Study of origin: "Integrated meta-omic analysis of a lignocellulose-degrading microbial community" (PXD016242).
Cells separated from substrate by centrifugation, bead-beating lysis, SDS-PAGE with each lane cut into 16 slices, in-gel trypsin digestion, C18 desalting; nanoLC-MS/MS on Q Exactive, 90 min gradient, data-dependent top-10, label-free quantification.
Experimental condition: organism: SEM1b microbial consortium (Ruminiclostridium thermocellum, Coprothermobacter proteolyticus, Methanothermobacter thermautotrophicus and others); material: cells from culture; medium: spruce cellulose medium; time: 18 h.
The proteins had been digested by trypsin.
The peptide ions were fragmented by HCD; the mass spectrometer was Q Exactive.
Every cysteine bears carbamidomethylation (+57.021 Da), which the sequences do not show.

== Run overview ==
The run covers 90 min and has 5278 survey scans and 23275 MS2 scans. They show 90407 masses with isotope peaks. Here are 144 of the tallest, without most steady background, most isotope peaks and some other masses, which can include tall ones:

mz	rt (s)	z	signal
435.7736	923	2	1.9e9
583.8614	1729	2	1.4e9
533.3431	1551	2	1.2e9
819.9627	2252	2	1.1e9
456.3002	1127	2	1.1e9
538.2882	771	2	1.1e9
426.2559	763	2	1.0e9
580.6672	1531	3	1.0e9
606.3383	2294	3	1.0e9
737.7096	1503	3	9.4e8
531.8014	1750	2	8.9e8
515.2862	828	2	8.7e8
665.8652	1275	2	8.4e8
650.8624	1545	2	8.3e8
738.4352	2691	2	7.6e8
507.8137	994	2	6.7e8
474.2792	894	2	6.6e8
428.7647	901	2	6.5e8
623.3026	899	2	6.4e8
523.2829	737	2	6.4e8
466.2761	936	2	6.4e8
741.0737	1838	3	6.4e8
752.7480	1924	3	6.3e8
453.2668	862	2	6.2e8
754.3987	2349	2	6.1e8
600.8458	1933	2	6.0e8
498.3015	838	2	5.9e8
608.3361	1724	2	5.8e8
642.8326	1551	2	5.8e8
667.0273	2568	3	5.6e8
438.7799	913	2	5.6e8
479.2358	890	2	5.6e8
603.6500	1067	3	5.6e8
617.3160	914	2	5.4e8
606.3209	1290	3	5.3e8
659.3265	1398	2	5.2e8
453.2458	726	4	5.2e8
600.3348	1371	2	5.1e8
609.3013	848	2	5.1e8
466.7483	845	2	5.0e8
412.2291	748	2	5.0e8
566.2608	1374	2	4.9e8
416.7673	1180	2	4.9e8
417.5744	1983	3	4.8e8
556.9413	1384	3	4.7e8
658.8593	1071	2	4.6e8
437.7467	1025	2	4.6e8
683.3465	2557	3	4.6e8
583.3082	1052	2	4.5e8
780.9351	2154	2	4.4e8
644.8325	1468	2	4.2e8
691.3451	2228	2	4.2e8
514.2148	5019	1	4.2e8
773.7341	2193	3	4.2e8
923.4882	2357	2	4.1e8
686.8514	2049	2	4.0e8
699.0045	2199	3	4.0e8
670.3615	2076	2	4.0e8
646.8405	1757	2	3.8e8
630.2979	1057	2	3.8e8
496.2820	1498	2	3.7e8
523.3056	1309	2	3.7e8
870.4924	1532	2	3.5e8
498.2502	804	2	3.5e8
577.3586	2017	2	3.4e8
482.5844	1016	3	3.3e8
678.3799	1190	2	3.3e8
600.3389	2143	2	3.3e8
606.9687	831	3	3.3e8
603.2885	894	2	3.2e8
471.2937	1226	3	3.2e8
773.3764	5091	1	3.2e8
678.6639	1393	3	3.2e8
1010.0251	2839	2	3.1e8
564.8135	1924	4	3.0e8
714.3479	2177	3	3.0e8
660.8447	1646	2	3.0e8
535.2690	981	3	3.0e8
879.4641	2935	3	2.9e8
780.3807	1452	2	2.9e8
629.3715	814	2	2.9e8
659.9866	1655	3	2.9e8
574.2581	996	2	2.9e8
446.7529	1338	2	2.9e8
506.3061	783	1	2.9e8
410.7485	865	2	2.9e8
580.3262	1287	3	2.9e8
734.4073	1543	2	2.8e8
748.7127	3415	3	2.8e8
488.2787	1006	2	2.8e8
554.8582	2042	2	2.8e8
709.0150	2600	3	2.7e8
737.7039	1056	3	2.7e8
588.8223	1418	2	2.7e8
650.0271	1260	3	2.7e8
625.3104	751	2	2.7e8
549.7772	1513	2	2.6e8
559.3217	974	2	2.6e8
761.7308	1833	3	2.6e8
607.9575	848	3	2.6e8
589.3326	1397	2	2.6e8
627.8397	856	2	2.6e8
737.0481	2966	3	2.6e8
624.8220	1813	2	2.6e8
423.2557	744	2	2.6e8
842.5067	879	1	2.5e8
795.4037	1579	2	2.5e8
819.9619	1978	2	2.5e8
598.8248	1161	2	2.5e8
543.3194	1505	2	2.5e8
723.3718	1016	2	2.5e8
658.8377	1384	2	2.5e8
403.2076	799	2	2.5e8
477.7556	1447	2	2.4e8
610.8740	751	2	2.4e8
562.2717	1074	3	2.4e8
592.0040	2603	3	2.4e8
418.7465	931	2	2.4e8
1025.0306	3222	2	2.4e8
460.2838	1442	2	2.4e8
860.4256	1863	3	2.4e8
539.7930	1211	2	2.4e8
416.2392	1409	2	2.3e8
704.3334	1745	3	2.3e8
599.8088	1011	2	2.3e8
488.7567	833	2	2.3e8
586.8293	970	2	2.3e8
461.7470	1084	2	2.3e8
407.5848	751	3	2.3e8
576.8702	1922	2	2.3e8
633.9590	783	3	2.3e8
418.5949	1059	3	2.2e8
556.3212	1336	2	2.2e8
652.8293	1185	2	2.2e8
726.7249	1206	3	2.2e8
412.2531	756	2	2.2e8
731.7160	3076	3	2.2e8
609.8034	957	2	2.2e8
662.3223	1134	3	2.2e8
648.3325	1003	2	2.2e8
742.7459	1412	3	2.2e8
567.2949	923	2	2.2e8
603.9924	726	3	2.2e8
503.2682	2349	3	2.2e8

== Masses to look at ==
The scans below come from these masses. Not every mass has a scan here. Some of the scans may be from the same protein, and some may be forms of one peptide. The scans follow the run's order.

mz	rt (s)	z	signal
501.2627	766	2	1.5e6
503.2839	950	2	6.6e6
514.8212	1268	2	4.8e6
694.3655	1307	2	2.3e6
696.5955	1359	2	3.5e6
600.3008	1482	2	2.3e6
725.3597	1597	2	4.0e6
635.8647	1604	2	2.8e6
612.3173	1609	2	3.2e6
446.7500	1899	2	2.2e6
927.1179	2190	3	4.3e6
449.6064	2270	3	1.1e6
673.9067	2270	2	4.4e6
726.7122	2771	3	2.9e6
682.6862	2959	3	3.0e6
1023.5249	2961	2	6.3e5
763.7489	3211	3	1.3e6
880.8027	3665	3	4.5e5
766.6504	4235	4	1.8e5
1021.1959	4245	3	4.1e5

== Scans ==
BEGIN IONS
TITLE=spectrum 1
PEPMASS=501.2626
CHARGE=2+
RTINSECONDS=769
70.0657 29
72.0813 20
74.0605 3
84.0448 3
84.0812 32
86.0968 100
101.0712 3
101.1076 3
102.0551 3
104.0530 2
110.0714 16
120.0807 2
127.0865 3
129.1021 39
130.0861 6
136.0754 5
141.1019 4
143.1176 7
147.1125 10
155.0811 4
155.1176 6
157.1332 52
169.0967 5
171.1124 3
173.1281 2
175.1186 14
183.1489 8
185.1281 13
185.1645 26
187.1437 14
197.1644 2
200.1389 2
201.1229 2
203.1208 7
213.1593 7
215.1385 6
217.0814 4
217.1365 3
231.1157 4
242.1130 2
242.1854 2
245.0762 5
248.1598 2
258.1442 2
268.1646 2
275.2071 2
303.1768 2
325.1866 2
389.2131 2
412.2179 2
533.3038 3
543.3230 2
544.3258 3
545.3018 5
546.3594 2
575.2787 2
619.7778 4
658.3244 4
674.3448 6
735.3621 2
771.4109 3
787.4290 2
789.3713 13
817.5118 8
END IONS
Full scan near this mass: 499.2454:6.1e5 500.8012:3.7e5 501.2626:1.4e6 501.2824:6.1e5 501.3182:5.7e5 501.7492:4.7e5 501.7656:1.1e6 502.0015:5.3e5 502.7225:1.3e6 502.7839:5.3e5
Plausible peptides:
#1 LVDEGVVDR - high, 90%
Fragment assignments: V immonium = 72.0813, E-H2O immonium = 84.0448, L/I immonium = 86.0968, E immonium = 102.0551, y1 = 175.1186, a2 = 185.1645, b2 = 213.1593, y3 = 389.2131, y5 = 545.3018, y6 = 674.3448, y7 = 789.3713

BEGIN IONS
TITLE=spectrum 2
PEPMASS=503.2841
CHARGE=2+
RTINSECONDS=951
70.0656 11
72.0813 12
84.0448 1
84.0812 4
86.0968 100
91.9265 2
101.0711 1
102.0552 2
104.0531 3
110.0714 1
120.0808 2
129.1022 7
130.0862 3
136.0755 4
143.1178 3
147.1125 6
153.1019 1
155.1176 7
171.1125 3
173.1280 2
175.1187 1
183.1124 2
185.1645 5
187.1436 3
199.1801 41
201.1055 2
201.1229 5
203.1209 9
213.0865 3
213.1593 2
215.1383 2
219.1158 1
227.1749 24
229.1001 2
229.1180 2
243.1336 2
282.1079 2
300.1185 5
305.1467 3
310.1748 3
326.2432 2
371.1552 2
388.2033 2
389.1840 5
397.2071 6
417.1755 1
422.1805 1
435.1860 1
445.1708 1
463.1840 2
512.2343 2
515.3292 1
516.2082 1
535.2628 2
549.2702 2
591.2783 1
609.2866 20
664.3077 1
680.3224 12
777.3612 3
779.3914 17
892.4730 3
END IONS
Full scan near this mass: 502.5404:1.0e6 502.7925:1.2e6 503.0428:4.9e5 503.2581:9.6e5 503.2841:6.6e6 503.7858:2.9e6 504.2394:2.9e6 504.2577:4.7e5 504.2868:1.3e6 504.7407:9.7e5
Plausible peptides:
#1 ILVAPDSYK - very high, 99%
Fragment assignments: P immonium = 70.0656, V immonium = 72.0813, K-NH3 immonium = 84.0812, L/I immonium = 86.0968, y1-H2O = 129.1022, y1-NH3 = 130.0862, Y immonium = 136.0755, internal VA-CO = 143.1178, y1 = 147.1125, internal VA = 171.1125, internal LV-CO = 185.1645, a2 = 199.1801, internal PD = 213.0865, internal LV = 213.1593, b2 = 227.1749, internal PDS-H2O = 282.1079, internal PDS = 300.1185, y5 2+ = 305.1467, y2 = 310.1748, b3 = 326.2432, internal APDS = 371.1552, y3 = 397.2071, internal PDSY = 463.1840, y4 = 512.2343, y5-H2O = 591.2783, y5 = 609.2866, y6 = 680.3224, y7 = 779.3914, y8 = 892.4730

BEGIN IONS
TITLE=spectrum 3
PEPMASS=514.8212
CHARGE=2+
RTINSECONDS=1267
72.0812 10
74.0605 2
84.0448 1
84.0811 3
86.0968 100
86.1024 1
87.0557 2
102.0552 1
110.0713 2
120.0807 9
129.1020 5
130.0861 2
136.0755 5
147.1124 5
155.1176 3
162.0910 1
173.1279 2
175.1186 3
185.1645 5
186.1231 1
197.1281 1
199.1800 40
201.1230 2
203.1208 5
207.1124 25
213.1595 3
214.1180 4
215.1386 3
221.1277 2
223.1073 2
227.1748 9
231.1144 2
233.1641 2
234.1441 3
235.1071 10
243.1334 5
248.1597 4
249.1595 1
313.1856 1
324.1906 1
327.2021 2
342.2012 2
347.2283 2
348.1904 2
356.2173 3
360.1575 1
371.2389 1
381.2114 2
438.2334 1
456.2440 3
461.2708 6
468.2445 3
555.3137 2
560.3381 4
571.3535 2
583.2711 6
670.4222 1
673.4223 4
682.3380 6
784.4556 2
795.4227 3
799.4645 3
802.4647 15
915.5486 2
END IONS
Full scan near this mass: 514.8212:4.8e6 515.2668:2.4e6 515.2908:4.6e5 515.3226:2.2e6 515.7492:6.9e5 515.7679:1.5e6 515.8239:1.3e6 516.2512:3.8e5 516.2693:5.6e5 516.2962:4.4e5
Plausible peptides:
#1 IIELVNVTK - very high, 99%
Fragment assignments: V immonium = 72.0812, T immonium = 74.0605, E-H2O immonium = 84.0448, K-NH3 immonium = 84.0811, L/I immonium = 86.0968, N immonium = 87.0557, E immonium = 102.0552, y1-H2O = 129.1020, y1-NH3 = 130.0861, y1 = 147.1124, internal VT-CO = 173.1279, internal LV-CO = 185.1645, internal VN-CO = 186.1231, a2 = 199.1800, internal VT = 201.1230, internal LV = 213.1595, internal VN = 214.1180, internal IE-CO = 215.1386, b2 = 227.1748, internal IE = 243.1334, y2 = 248.1597, internal VNV = 313.1856, internal ELV-H2O = 324.1906, internal LVN = 327.2021, internal ELV = 342.2012, y3 = 347.2283, b3 = 356.2173, internal ELVN = 456.2440, y4 = 461.2708, y5 = 560.3381, y6 = 673.4223, y7-H2O = 784.4556, y7 = 802.4647, y8 = 915.5486

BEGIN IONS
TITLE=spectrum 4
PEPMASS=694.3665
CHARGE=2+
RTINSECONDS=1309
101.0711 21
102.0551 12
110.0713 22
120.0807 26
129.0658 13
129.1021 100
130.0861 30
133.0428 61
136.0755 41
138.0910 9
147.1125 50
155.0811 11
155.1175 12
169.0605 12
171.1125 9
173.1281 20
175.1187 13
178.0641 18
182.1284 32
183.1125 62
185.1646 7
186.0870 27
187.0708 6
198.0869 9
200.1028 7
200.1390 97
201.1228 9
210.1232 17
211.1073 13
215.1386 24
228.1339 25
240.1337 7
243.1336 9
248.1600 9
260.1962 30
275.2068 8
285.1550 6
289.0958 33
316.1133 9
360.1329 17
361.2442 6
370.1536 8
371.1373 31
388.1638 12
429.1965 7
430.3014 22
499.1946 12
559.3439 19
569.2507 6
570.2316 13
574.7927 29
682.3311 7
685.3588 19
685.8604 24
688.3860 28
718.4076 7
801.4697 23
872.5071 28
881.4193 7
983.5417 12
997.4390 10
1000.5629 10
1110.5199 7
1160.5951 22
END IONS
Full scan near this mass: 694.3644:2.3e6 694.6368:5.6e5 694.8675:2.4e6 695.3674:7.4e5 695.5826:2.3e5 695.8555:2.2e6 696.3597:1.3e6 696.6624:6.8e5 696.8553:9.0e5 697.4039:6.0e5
Plausible peptides:
#1 QVCQAIEEGLLK - very high, 99%
Fragment assignments: a1 = 101.0711, E immonium = 102.0551, y1-H2O = 129.1021, y1-NH3 = 130.0861, C(cam) immonium = 133.0428, y1 = 147.1125, internal EG-H2O = 169.0605, internal GL = 171.1125, internal EG = 187.0708, internal QA = 200.1028, a2 = 200.1390, b2-H2O = 210.1232, b2-NH3 = 211.1073, internal IE-CO = 215.1386, b2 = 228.1339, internal IE = 243.1336, y2 = 260.1962, internal CQ = 289.0958, internal EEG = 316.1133, internal CQA = 360.1329, b3-H2O = 370.1536, b3-NH3 = 371.1373, b3 = 388.1638, internal IEEG = 429.1965, y4 = 430.3014, b4-NH3 = 499.1946, y5 = 559.3439, b5-H2O = 569.2507, b5-NH3 = 570.2316, b6-H2O = 682.3311, p-H2O 2+ = 685.3588, p-H2O 2+ isotope = 685.8604, y6 = 688.3860, y7 = 801.4697, y8 = 872.5071, y9-NH3 = 983.5417, b9-H2O = 997.4390, y9 = 1000.5629, b10-H2O = 1110.5199, y10 = 1160.5951

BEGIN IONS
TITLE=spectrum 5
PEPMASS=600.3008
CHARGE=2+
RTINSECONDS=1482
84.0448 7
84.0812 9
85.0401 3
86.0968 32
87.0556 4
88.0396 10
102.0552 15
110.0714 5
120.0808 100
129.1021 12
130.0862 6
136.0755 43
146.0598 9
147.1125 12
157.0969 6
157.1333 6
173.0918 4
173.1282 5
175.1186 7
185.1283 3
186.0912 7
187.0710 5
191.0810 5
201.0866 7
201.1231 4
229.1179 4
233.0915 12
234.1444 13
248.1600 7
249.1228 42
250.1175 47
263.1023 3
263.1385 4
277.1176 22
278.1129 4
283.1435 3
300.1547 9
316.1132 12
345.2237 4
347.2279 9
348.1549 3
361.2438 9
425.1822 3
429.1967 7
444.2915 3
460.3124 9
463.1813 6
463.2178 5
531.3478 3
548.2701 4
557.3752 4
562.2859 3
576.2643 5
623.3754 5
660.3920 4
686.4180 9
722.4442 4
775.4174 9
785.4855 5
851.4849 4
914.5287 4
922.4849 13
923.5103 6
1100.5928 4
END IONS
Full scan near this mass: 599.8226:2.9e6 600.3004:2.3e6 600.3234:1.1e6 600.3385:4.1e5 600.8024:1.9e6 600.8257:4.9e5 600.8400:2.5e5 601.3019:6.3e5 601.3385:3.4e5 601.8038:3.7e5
Plausible peptides:
#1 NYFDEALISK - very high, 99%
Fragment assignments: E-H2O immonium = 84.0448, K-NH3 immonium = 84.0812, L/I immonium = 86.0968, a1 = 87.0556, D immonium = 88.0396, E immonium = 102.0552, F immonium = 120.0808, y1-H2O = 129.1021, y1-NH3 = 130.0862, Y immonium = 136.0755, y1 = 147.1125, internal AL-CO = 157.1333, internal EA-CO = 173.0918, internal IS-CO = 173.1282, internal AL = 185.1283, internal EA = 201.0866, internal IS = 201.1231, y2 = 234.1444, a2 = 250.1175, internal FD = 263.1023, b2 = 278.1129, internal DEA = 316.1132, y3 = 347.2279, b3 = 425.1822, internal DEAL = 429.1967, y4 = 460.3124, internal FDEA = 463.1813, y5 = 531.3478, y6 = 660.3920, y7 = 775.4174, y8 = 922.4849
Probably co-isolated: FEAEVYVLTK, charge 2, m/z 599.82; its peaks: y2 = 248.1600, b2 = 277.1176, b3 = 348.1549, y3 = 361.2438, b5 = 576.2643, y5 = 623.3754, y6 = 722.4442, y7 = 851.4849

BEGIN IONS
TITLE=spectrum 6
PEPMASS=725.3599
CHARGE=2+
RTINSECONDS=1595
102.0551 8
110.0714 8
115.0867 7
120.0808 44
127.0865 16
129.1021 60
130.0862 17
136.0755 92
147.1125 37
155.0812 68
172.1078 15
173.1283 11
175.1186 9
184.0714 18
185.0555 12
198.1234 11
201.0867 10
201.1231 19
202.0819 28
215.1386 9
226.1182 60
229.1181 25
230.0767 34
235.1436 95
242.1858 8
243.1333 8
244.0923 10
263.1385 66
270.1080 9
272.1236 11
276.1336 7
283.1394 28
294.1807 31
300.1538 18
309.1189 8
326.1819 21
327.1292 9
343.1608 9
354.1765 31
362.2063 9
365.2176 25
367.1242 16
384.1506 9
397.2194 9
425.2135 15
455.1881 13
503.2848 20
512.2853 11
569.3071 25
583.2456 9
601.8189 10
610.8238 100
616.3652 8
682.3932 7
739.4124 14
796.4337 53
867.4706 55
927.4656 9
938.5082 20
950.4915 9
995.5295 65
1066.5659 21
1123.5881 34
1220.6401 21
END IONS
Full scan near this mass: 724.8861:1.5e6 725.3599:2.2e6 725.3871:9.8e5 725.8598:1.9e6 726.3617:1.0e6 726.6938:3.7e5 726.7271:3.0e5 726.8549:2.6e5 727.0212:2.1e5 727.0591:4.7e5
Plausible peptides:
#1 NDPGAGAAGGLGFAFK - very high, 99%
Fragment assignments: F immonium = 120.0808, internal PG-CO = 127.0865, y1-H2O = 129.1021, y1-NH3 = 130.0862, y1 = 147.1125, internal PG = 155.0812, a2 = 202.0819, internal PGA = 226.1182, b2 = 230.0767, internal DPG = 270.1080, internal GFA = 276.1336, internal PGAG = 283.1394, y2 = 294.1807, b3-H2O = 309.1189, b3 = 327.1292, internal PGAGA = 354.1765, y3 = 365.2176, b4-NH3 = 367.1242, b4 = 384.1506, internal PGAGAA = 425.2135, b5 = 455.1881, y4 = 512.2853, y5 = 569.3071, b7 = 583.2456, y14 2+ = 610.8238, y6 = 682.3932, y7 = 739.4124, y8 = 796.4337, y9 = 867.4706, y10 = 938.5082, y11 = 995.5295, y12 = 1066.5659, y13 = 1123.5881, y14 = 1220.6401

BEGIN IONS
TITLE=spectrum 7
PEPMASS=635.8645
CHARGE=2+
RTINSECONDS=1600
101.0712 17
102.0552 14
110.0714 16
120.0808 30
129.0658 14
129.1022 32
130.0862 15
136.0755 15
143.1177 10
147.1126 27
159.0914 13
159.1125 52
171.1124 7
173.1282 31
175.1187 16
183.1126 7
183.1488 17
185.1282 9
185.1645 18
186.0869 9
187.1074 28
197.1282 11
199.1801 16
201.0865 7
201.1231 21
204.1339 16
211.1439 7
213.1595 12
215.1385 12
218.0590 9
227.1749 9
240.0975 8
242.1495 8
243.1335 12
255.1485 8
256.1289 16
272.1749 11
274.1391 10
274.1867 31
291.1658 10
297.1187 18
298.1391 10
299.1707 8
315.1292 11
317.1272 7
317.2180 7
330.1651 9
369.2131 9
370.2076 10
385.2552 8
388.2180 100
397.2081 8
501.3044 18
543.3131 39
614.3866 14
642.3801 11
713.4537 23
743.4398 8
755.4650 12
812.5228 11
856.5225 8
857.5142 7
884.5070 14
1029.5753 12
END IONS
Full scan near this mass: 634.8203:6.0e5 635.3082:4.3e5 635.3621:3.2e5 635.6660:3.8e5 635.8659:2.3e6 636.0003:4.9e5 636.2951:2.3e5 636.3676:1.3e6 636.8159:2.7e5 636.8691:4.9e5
Plausible peptides:
#1 AGLGCVVLLPSGK - very high, 99%
Fragment assignments: a2 = 101.0712, b2 = 129.0658, y1-H2O = 129.1022, y1-NH3 = 130.0862, y1 = 147.1126, y2-NH3 = 187.1074, y2 = 204.1339, b3 = 242.1495, y3-NH3 = 274.1391, y3 = 291.1658, b4 = 299.1707, internal GCV = 317.1272, y4-H2O = 370.2076, y4 = 388.2180, y5 = 501.3044, y6 = 614.3866, y7 = 713.4537, y8 = 812.5228, y10 = 1029.5753

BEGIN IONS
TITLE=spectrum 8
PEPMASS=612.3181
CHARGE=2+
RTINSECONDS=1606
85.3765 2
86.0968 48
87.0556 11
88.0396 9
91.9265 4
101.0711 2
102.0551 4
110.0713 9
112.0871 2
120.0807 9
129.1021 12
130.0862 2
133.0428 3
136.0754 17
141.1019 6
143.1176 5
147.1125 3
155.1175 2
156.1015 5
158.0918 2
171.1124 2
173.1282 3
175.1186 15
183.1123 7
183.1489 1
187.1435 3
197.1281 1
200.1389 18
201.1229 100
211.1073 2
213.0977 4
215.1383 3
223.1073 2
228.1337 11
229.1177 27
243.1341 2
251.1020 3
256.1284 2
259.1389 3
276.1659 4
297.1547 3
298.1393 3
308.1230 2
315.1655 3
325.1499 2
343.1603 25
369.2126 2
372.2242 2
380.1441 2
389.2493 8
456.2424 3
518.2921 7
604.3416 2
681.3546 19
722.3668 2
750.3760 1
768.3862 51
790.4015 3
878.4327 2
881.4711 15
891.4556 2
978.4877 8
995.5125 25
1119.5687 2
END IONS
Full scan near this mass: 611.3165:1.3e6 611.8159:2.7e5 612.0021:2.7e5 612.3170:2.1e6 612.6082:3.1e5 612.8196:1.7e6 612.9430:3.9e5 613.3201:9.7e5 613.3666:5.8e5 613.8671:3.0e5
Plausible peptides:
#1 DINLSYELTR - very high, 99%
Fragment assignments: L/I immonium = 86.0968, N immonium = 87.0556, a1 = 88.0396, E immonium = 102.0551, R-NH3 immonium = 112.0871, Y immonium = 136.0754, y1-NH3 = 158.0918, y1 = 175.1186, internal LT-CO = 187.1435, internal LT-H2O = 197.1281, internal IN-CO = 200.1389, a2 = 201.1229, b2-H2O = 211.1073, internal LT = 215.1383, internal SY-CO = 223.1073, internal IN = 228.1337, b2 = 229.1177, internal EL = 243.1341, internal SY = 251.1020, y2-NH3 = 259.1389, y2 = 276.1659, a3 = 315.1655, b3-H2O = 325.1499, b3 = 343.1603, y3-NH3 = 372.2242, internal SYE = 380.1441, y3 = 389.2493, b4 = 456.2424, y4 = 518.2921, y5 = 681.3546, y6-H2O = 750.3760, y6 = 768.3862, y7 = 881.4711, y8-NH3 = 978.4877, y8 = 995.5125

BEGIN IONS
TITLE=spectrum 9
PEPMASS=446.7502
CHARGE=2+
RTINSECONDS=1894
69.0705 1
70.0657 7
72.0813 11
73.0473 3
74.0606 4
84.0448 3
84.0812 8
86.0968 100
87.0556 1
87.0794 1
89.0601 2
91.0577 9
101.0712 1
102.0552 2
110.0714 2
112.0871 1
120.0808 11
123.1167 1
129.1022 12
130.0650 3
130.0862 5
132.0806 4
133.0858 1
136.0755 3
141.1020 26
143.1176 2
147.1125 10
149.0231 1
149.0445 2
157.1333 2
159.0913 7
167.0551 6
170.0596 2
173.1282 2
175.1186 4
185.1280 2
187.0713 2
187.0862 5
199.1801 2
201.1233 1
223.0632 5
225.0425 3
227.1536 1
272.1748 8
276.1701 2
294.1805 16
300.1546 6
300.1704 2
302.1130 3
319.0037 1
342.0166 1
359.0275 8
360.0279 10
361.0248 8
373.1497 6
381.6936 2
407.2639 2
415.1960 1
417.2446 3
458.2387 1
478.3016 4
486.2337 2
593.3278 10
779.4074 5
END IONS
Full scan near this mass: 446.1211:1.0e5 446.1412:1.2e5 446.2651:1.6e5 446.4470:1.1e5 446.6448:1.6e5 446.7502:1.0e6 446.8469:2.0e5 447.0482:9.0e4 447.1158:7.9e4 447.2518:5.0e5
Plausible peptides:
#1 LWDAIFK - very high, 99%
Fragment assignments: K-NH3 immonium = 84.0812, L/I immonium = 86.0968, F immonium = 120.0808, y1-H2O = 129.1022, y1-NH3 = 130.0862, y1 = 147.1125, internal AI-CO = 157.1333, W immonium = 159.0913, internal AI = 185.1280, internal DA = 187.0713, a2 = 272.1748, y2-H2O = 276.1701, y2 = 294.1805, internal DAI = 300.1546, b2 = 300.1704, internal WD = 302.1130, internal WDA = 373.1497, y6-NH3 2+ = 381.6936, y3 = 407.2639, b3 = 415.1960, a4 = 458.2387, y4 = 478.3016, b4 = 486.2337, y5 = 593.3278, y6 = 779.4074

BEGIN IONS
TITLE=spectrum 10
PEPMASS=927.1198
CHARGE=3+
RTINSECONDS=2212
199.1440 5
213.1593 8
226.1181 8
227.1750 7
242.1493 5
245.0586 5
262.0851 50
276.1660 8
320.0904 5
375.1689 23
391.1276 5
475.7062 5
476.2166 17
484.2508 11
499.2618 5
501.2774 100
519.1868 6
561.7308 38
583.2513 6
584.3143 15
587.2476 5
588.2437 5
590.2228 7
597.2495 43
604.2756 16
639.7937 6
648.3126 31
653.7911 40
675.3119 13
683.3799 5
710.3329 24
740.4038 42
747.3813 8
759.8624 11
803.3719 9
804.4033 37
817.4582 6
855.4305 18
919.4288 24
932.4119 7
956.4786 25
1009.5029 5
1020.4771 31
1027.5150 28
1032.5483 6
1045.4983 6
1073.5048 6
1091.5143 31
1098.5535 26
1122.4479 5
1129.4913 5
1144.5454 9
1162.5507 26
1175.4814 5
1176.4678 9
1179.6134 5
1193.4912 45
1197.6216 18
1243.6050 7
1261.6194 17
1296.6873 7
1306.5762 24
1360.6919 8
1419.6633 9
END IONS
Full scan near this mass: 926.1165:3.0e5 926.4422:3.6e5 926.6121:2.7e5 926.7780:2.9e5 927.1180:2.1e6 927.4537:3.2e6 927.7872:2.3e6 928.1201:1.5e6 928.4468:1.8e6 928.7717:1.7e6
Plausible peptides: none found

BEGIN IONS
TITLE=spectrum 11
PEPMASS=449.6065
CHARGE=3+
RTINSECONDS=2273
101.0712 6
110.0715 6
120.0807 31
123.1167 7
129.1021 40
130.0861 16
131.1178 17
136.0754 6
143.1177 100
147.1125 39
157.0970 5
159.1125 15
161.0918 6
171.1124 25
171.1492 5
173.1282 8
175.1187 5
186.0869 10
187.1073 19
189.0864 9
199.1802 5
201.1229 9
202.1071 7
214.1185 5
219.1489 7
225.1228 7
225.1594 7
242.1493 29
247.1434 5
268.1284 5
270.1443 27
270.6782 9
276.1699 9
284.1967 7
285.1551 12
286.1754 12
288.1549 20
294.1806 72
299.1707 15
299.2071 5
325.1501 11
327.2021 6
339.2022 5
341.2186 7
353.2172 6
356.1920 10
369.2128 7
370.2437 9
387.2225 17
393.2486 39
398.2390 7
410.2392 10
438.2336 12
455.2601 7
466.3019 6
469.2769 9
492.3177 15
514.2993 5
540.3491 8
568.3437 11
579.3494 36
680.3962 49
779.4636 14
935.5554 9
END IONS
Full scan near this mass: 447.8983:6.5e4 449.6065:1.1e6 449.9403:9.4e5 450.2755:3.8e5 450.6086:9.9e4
Plausible peptides:
#1 GLIQGVVTSVVFK - very high, 99%
Fragment assignments: Q immonium = 101.0712, F immonium = 120.0807, y1-H2O = 129.1021, y1-NH3 = 130.0861, a2 = 143.1177, y1 = 147.1125, internal GV = 157.0970, internal SV-CO = 159.1125, internal TS-CO = 161.0918, b2 = 171.1124, internal VT-CO = 173.1282, internal QG = 186.0869, internal SV = 187.1073, internal TS = 189.0864, internal VT = 201.1229, internal VF-CO = 219.1489, internal IQ = 242.1493, internal VF = 247.1434, internal VTS-H2O = 270.1443, y2-H2O = 276.1699, b3 = 284.1967, internal QGV = 285.1551, internal SVV = 286.1754, internal VTS = 288.1549, y2 = 294.1806, internal IQG = 299.1707, internal VVTS = 387.2225, y3 = 393.2486, internal IQGV = 398.2390, b5 = 469.2769, y4 = 492.3177, a6 = 540.3491, b6 = 568.3437, y5 = 579.3494, y6 = 680.3962, y7 = 779.4636, y9 = 935.5554

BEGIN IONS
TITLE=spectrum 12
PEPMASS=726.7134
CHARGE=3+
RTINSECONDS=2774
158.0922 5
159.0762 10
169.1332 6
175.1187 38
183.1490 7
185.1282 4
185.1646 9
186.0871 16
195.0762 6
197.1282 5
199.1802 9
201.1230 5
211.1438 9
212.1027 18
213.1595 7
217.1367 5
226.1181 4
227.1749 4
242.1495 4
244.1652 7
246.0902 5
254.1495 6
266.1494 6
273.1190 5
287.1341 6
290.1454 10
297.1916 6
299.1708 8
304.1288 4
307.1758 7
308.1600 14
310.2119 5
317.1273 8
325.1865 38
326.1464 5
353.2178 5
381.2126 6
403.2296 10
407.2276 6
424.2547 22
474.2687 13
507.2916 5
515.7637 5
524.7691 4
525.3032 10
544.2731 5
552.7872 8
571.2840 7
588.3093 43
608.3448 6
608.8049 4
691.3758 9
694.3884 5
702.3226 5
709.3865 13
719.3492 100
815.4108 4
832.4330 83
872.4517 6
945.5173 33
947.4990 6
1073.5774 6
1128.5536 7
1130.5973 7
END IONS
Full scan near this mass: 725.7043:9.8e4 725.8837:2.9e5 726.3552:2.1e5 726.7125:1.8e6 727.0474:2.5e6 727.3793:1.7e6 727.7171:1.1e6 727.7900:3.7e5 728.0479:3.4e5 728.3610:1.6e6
Plausible peptides:
#1 NPLVTTTYGTGQLIMNALDR - very high, 99%
Fragment assignments: y1-NH3 = 158.0922, internal GT = 159.0762, y1 = 175.1187, internal PL-CO = 183.1490, internal AL = 185.1282, internal LV-CO = 185.1646, internal GQ = 186.0871, b2-NH3 = 195.0762, internal LI-CO = 199.1802, internal VT = 201.1230, internal PL = 211.1438, b2 = 212.1027, internal LV = 213.1595, internal LI = 227.1749, internal QL = 242.1495, internal MN = 246.0902, y2-NH3 = 273.1190, internal TGQ = 287.1341, y2 = 290.1454, a3 = 297.1916, internal GQL = 299.1708, b3-H2O = 307.1758, b3-NH3 = 308.1600, internal PLV = 310.2119, internal MNA = 317.1273, b3 = 325.1865, y3 = 403.2296, b4-NH3 = 407.2276, b4 = 424.2547, y4 = 474.2687, b5-H2O = 507.2916, b5 = 525.3032, y5-NH3 = 571.2840, y5 = 588.3093, b6-H2O = 608.3448, y6-NH3 = 702.3226, b7-H2O = 709.3865, y6 = 719.3492, y7-NH3 = 815.4108, y7 = 832.4330, b8-H2O = 872.4517, y8 = 945.5173, y9 = 1073.5774, y10 = 1130.5973

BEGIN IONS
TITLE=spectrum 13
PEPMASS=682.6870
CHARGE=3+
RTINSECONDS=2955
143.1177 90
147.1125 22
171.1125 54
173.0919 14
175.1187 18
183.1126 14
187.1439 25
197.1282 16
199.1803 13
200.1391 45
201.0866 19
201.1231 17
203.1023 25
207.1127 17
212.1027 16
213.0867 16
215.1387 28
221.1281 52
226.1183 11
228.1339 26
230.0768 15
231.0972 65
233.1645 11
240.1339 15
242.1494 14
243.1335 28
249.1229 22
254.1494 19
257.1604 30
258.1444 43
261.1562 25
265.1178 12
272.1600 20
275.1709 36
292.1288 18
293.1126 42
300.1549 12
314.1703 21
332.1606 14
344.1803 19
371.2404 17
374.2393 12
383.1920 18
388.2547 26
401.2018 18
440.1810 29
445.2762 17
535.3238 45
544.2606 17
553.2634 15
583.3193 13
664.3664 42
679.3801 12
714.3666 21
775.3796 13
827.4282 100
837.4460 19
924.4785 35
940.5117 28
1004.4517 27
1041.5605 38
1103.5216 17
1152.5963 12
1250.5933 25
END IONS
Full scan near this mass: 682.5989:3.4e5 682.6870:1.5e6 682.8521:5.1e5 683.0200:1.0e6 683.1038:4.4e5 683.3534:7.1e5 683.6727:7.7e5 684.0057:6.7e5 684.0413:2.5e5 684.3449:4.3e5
Plausible peptides:
#1 AVTEIEAYQTLYEFIQK - very high, 99%
Fragment assignments: a2 = 143.1177, y1 = 147.1125, b2 = 171.1125, b3-H2O = 254.1494, y2-H2O = 257.1604, y2-NH3 = 258.1444, b3 = 272.1600, y2 = 275.1709, internal IEA = 314.1703, internal TEI = 344.1803, b4-H2O = 383.1920, y3 = 388.2547, b4 = 401.2018, internal YEF = 440.1810, y4 = 535.3238, internal LYEF = 553.2634, y5 = 664.3664, b7 = 714.3666, y6 = 827.4282, y7 = 940.5117, y8 = 1041.5605, y9-NH3 = 1152.5963

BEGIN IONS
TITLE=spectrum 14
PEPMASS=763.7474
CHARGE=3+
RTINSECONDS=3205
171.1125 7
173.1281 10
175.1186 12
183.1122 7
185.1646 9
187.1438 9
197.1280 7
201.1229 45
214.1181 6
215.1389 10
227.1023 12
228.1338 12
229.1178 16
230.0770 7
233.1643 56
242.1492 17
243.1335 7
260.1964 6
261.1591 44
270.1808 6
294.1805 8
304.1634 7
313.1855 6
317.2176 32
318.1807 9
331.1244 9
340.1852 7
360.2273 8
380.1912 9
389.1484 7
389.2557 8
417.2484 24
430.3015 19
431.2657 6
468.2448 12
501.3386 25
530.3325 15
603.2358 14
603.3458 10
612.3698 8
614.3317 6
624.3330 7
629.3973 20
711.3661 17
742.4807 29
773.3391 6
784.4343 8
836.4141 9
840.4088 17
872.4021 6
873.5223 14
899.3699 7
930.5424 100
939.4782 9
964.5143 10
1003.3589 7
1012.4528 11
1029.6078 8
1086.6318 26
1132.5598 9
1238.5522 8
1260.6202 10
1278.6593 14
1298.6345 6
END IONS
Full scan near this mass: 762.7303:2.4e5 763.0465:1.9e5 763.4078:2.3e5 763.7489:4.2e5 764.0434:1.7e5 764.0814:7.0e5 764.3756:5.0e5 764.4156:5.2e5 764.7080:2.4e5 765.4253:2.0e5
Plausible peptides:
#1 FIVGIGGSATNDAGVGMLQALGIK - very high, 99%
Fragment assignments: internal GI = 171.1125, internal GVG = 214.1181, internal GIG = 228.1338, internal ND = 230.0770, a2 = 233.1643, internal LQ = 242.1492, y2 = 260.1964, b2 = 261.1591, internal IVG = 270.1808, internal LQA = 313.1855, y3 = 317.2176, internal TND = 331.1244, b3 = 360.2273, a4 = 389.2557, b4 = 417.2484, y4 = 430.3015, y5 = 501.3386, b5 = 530.3325, y6-NH3 = 612.3698, y6 = 629.3973, y7 = 742.4807, b9-H2O = 784.4343, y8 = 873.5223, y9 = 930.5424, y10 = 1029.6078, y11 = 1086.6318, b12 = 1132.5598, b14 = 1260.6202

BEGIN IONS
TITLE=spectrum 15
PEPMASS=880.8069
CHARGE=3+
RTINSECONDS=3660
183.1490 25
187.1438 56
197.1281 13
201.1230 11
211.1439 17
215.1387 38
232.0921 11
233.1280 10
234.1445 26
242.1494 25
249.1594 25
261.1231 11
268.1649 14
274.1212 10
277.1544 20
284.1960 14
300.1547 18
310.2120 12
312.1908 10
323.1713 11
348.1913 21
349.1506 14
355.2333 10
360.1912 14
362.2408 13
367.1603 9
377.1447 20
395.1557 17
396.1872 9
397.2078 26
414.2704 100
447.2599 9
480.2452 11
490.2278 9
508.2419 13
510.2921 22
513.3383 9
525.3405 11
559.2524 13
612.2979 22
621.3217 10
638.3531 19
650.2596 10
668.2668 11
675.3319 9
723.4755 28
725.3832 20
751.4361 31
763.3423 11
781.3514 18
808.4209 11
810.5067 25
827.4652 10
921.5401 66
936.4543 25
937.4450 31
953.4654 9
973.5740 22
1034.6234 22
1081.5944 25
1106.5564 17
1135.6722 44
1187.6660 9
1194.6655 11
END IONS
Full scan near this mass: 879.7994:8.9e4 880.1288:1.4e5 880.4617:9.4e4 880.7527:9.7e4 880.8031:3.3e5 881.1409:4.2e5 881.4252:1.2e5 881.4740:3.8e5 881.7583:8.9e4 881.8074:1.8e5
Plausible peptides:
#1 SGSYICLPITEGNITLGILQLYSK - very high, 99%
Fragment assignments: b3 = 232.0921, y2 = 234.1445, internal LGI = 284.1960, internal PIT = 312.1908, internal ILQ = 355.2333, a4 = 367.1603, b4-H2O = 377.1447, b4 = 395.1557, y3 = 397.2078, a5 = 480.2452, b5-H2O = 490.2278, b5 = 508.2419, y4 = 510.2921, internal PITEGN = 612.2979, y5-NH3 = 621.3217, y5 = 638.3531, b6-H2O = 650.2596, b6 = 668.2668, y6 = 751.4361, b7-H2O = 763.3423, b7 = 781.3514, y8 = 921.5401, y9 = 1034.6234, y10 = 1135.6722

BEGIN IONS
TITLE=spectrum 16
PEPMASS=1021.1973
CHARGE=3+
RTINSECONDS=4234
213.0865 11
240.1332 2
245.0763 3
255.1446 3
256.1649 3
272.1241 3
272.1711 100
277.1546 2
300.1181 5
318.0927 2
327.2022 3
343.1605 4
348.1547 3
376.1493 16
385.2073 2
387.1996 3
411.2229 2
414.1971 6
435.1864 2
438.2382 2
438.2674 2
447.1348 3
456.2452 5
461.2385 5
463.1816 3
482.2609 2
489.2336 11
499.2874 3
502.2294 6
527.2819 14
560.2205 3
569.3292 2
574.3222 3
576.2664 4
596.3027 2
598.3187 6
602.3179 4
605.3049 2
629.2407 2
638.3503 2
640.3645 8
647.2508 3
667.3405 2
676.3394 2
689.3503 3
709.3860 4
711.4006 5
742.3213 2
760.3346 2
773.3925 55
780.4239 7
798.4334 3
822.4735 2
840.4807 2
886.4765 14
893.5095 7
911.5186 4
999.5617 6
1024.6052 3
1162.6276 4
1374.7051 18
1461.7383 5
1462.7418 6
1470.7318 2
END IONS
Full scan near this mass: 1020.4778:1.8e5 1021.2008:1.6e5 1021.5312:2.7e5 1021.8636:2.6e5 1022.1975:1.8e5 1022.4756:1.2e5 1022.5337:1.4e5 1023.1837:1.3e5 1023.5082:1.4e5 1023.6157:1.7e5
Plausible peptides:
#1 IAASEAIASLVSDEELSPDYIIPAAFDPR as its M+1 isotope - high, 85%
Fragment assignments: internal PD = 213.0865, internal PAA = 240.1332, internal DE = 245.0763, y2-NH3 = 255.1446, b3 = 256.1649, y2 = 272.1711, internal YI = 277.1546, internal SPD = 300.1181, internal PDY = 376.1493, internal EAIA = 385.2073, y3 = 387.1996, internal SPDY = 463.1816, internal PDYI = 489.2336, internal PAAFD = 502.2294, internal PDYII = 602.3179, y5 = 605.3049, b7-H2O = 638.3503, y6 = 676.3394, b8-H2O = 709.3860, y7 = 773.3925, y8 = 886.4765, y9 = 999.5617, y10 = 1162.6276, y12 = 1374.7051, y13 = 1461.7383, y13 isotope = 1462.7418

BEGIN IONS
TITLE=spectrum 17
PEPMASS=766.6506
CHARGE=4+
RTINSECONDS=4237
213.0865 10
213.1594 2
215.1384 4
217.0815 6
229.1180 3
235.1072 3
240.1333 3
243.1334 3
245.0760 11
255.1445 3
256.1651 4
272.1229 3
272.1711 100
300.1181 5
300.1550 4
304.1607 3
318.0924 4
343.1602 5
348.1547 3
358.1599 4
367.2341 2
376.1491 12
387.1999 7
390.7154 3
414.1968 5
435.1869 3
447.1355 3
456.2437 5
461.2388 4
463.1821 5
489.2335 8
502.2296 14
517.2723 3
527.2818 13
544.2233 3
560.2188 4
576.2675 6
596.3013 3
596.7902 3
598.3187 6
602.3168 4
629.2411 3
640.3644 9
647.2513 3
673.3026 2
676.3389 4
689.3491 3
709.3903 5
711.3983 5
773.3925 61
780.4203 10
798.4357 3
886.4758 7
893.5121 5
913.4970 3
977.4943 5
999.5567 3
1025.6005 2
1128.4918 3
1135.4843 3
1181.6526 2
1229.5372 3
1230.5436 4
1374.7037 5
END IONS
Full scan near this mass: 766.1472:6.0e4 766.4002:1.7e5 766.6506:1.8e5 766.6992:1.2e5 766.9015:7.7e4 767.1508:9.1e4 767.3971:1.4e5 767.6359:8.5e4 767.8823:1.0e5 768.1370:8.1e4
Plausible peptides:
#1 IAASEAIASLVSDEELSPDYIIPAAFDPR as its M+3 isotope - high, 90%
Fragment assignments: internal PD = 213.0865, internal LV = 213.1594, internal EL-CO = 215.1384, internal SE = 217.0815, internal PAA = 240.1333, internal EL = 243.1334, internal DE = 245.0760, y2-NH3 = 255.1445, b3 = 256.1651, y2 = 272.1711, internal SPD = 300.1181, internal PDY = 376.1491, y3 = 387.1999, internal SPDY = 463.1821, internal PDYI = 489.2335, internal PAAFD = 502.2296, internal PDYII = 602.3168, y6 = 676.3389, b8-H2O = 709.3903, y7 = 773.3925, y8 = 886.4758, y9 = 999.5567, y12 = 1374.7037

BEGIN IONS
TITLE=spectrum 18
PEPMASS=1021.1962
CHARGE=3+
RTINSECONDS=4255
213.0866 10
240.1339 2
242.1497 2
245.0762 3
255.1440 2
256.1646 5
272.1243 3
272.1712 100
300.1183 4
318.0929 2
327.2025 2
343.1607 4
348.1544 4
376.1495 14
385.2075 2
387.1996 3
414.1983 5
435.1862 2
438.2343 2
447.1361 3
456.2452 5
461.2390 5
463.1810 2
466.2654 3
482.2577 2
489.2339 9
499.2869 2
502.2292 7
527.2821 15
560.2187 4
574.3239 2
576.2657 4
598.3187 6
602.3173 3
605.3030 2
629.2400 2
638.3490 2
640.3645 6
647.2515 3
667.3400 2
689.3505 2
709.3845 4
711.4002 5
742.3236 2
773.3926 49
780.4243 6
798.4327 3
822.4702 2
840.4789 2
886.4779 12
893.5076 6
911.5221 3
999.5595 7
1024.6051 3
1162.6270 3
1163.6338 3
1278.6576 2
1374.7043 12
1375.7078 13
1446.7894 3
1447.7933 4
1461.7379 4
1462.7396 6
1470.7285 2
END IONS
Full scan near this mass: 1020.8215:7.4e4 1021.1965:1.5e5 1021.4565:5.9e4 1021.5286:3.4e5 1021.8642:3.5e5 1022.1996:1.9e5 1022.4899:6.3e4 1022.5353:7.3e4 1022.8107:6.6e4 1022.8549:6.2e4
Plausible peptides:
#1 IAASEAIASLVSDEELSPDYIIPAAFDPR as its M+1 isotope - high, 85%
Fragment assignments: internal PD = 213.0866, internal PAA = 240.1339, internal DE = 245.0762, y2-NH3 = 255.1440, b3 = 256.1646, y2 = 272.1712, internal SPD = 300.1183, internal PDY = 376.1495, internal EAIA = 385.2075, y3 = 387.1996, internal SPDY = 463.1810, internal PDYI = 489.2339, internal PAAFD = 502.2292, internal PDYII = 602.3173, y5 = 605.3030, b7-H2O = 638.3490, b8-H2O = 709.3845, y7 = 773.3926, y8 = 886.4779, y9 = 999.5595, y10 = 1162.6270, y10 isotope = 1163.6338, y12 = 1374.7043, y12 isotope = 1375.7078, y13 = 1461.7379, y13 isotope = 1462.7396

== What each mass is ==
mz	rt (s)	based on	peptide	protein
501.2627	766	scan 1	LVDEGVVDR	Threonine synthase (O26354)
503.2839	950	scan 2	ILVAPDSYK	Glycerate kinase (B5Y735)
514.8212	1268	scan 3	IIELVNVTK	potA
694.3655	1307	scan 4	QVCQAIEEGLLK	Glycerate kinase (B5Y735)
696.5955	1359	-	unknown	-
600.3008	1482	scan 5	NYFDEALISK	Diguanylate cyclase with GAF sensor (A3DHG2)
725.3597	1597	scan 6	NDPGAGAAGGLGFAFK	Glycerate kinase (B5Y735)
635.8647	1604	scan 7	AGLGCVVLLPSGK	Threonine synthase (O26354)
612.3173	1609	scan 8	DINLSYELTR	NAD-dependent malic enzyme (L7VN81)
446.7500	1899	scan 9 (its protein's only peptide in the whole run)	LWDAIFK	Aminopeptidase (A0A1H2XC62) (rests on one peptide)
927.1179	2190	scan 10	unknown	-
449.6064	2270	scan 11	GLIQGVVTSVVFK	potA
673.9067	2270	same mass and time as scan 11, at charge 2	GLIQGVVTSVVFK	potA
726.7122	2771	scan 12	NPLVTTTYGTGQLIMNALDR	Glycerate kinase (B5Y735)
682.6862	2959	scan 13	AVTEIEAYQTLYEFIQK	Diguanylate cyclase with GAF sensor (A3DHG2)
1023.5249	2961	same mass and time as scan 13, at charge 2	AVTEIEAYQTLYEFIQK	Diguanylate cyclase with GAF sensor (A3DHG2)
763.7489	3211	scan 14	FIVGIGGSATNDAGVGMLQALGIK	Glycerate kinase (B5Y735)
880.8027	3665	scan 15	SGSYICLPITEGNITLGILQLYSK	Diguanylate cyclase with GAF sensor (A3DHG2)
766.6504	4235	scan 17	IAASEAIASLVSDEELSPDYIIPAAFDPR as its M+3 isotope	NAD-dependent malic enzyme (L7VN81)
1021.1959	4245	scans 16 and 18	IAASEAIASLVSDEELSPDYIIPAAFDPR as its M+1 isotope	NAD-dependent malic enzyme (L7VN81)

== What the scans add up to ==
- Scans 1 and 7: 2 peptides of Threonine synthase (MTH_253, O26354, Methanothermobacter thermautotrophicus). These scans cover residues 142-154 and 352-360 of its 406 residues.
- Scans 2, 4, 6, 12 and 14: 5 peptides of Glycerate kinase (COPRO5265_0213, B5Y735, Coprothermobacter proteolyticus). These scans cover residues 3-11, 18-29, 105-124, 129-152 and 243-258 of its 381 residues.
- Scans 3 and 11: 2 peptides of Spermidine/putrescine import ATP-binding protein PotA (potA, L7VNI4, Thermoclostridium stercorarium). These scans cover residues 5-13 and 289-301 of its 346 residues.
- Scans 5, 13 and 15: 3 peptides of Diguanylate cyclase with GAF sensor (Cthe_2189, A3DHG2, Acetivibrio thermocellus). These scans cover residues 101-117, 186-209 and 212-221 of its 415 residues.
- Scans 8, 16, 17 and 18: 2 peptides of NAD-dependent malic enzyme (Cst_c27250, L7VN81, Thermoclostridium stercorarium). These scans cover residues 50-59 and 341-369 of its 390 residues.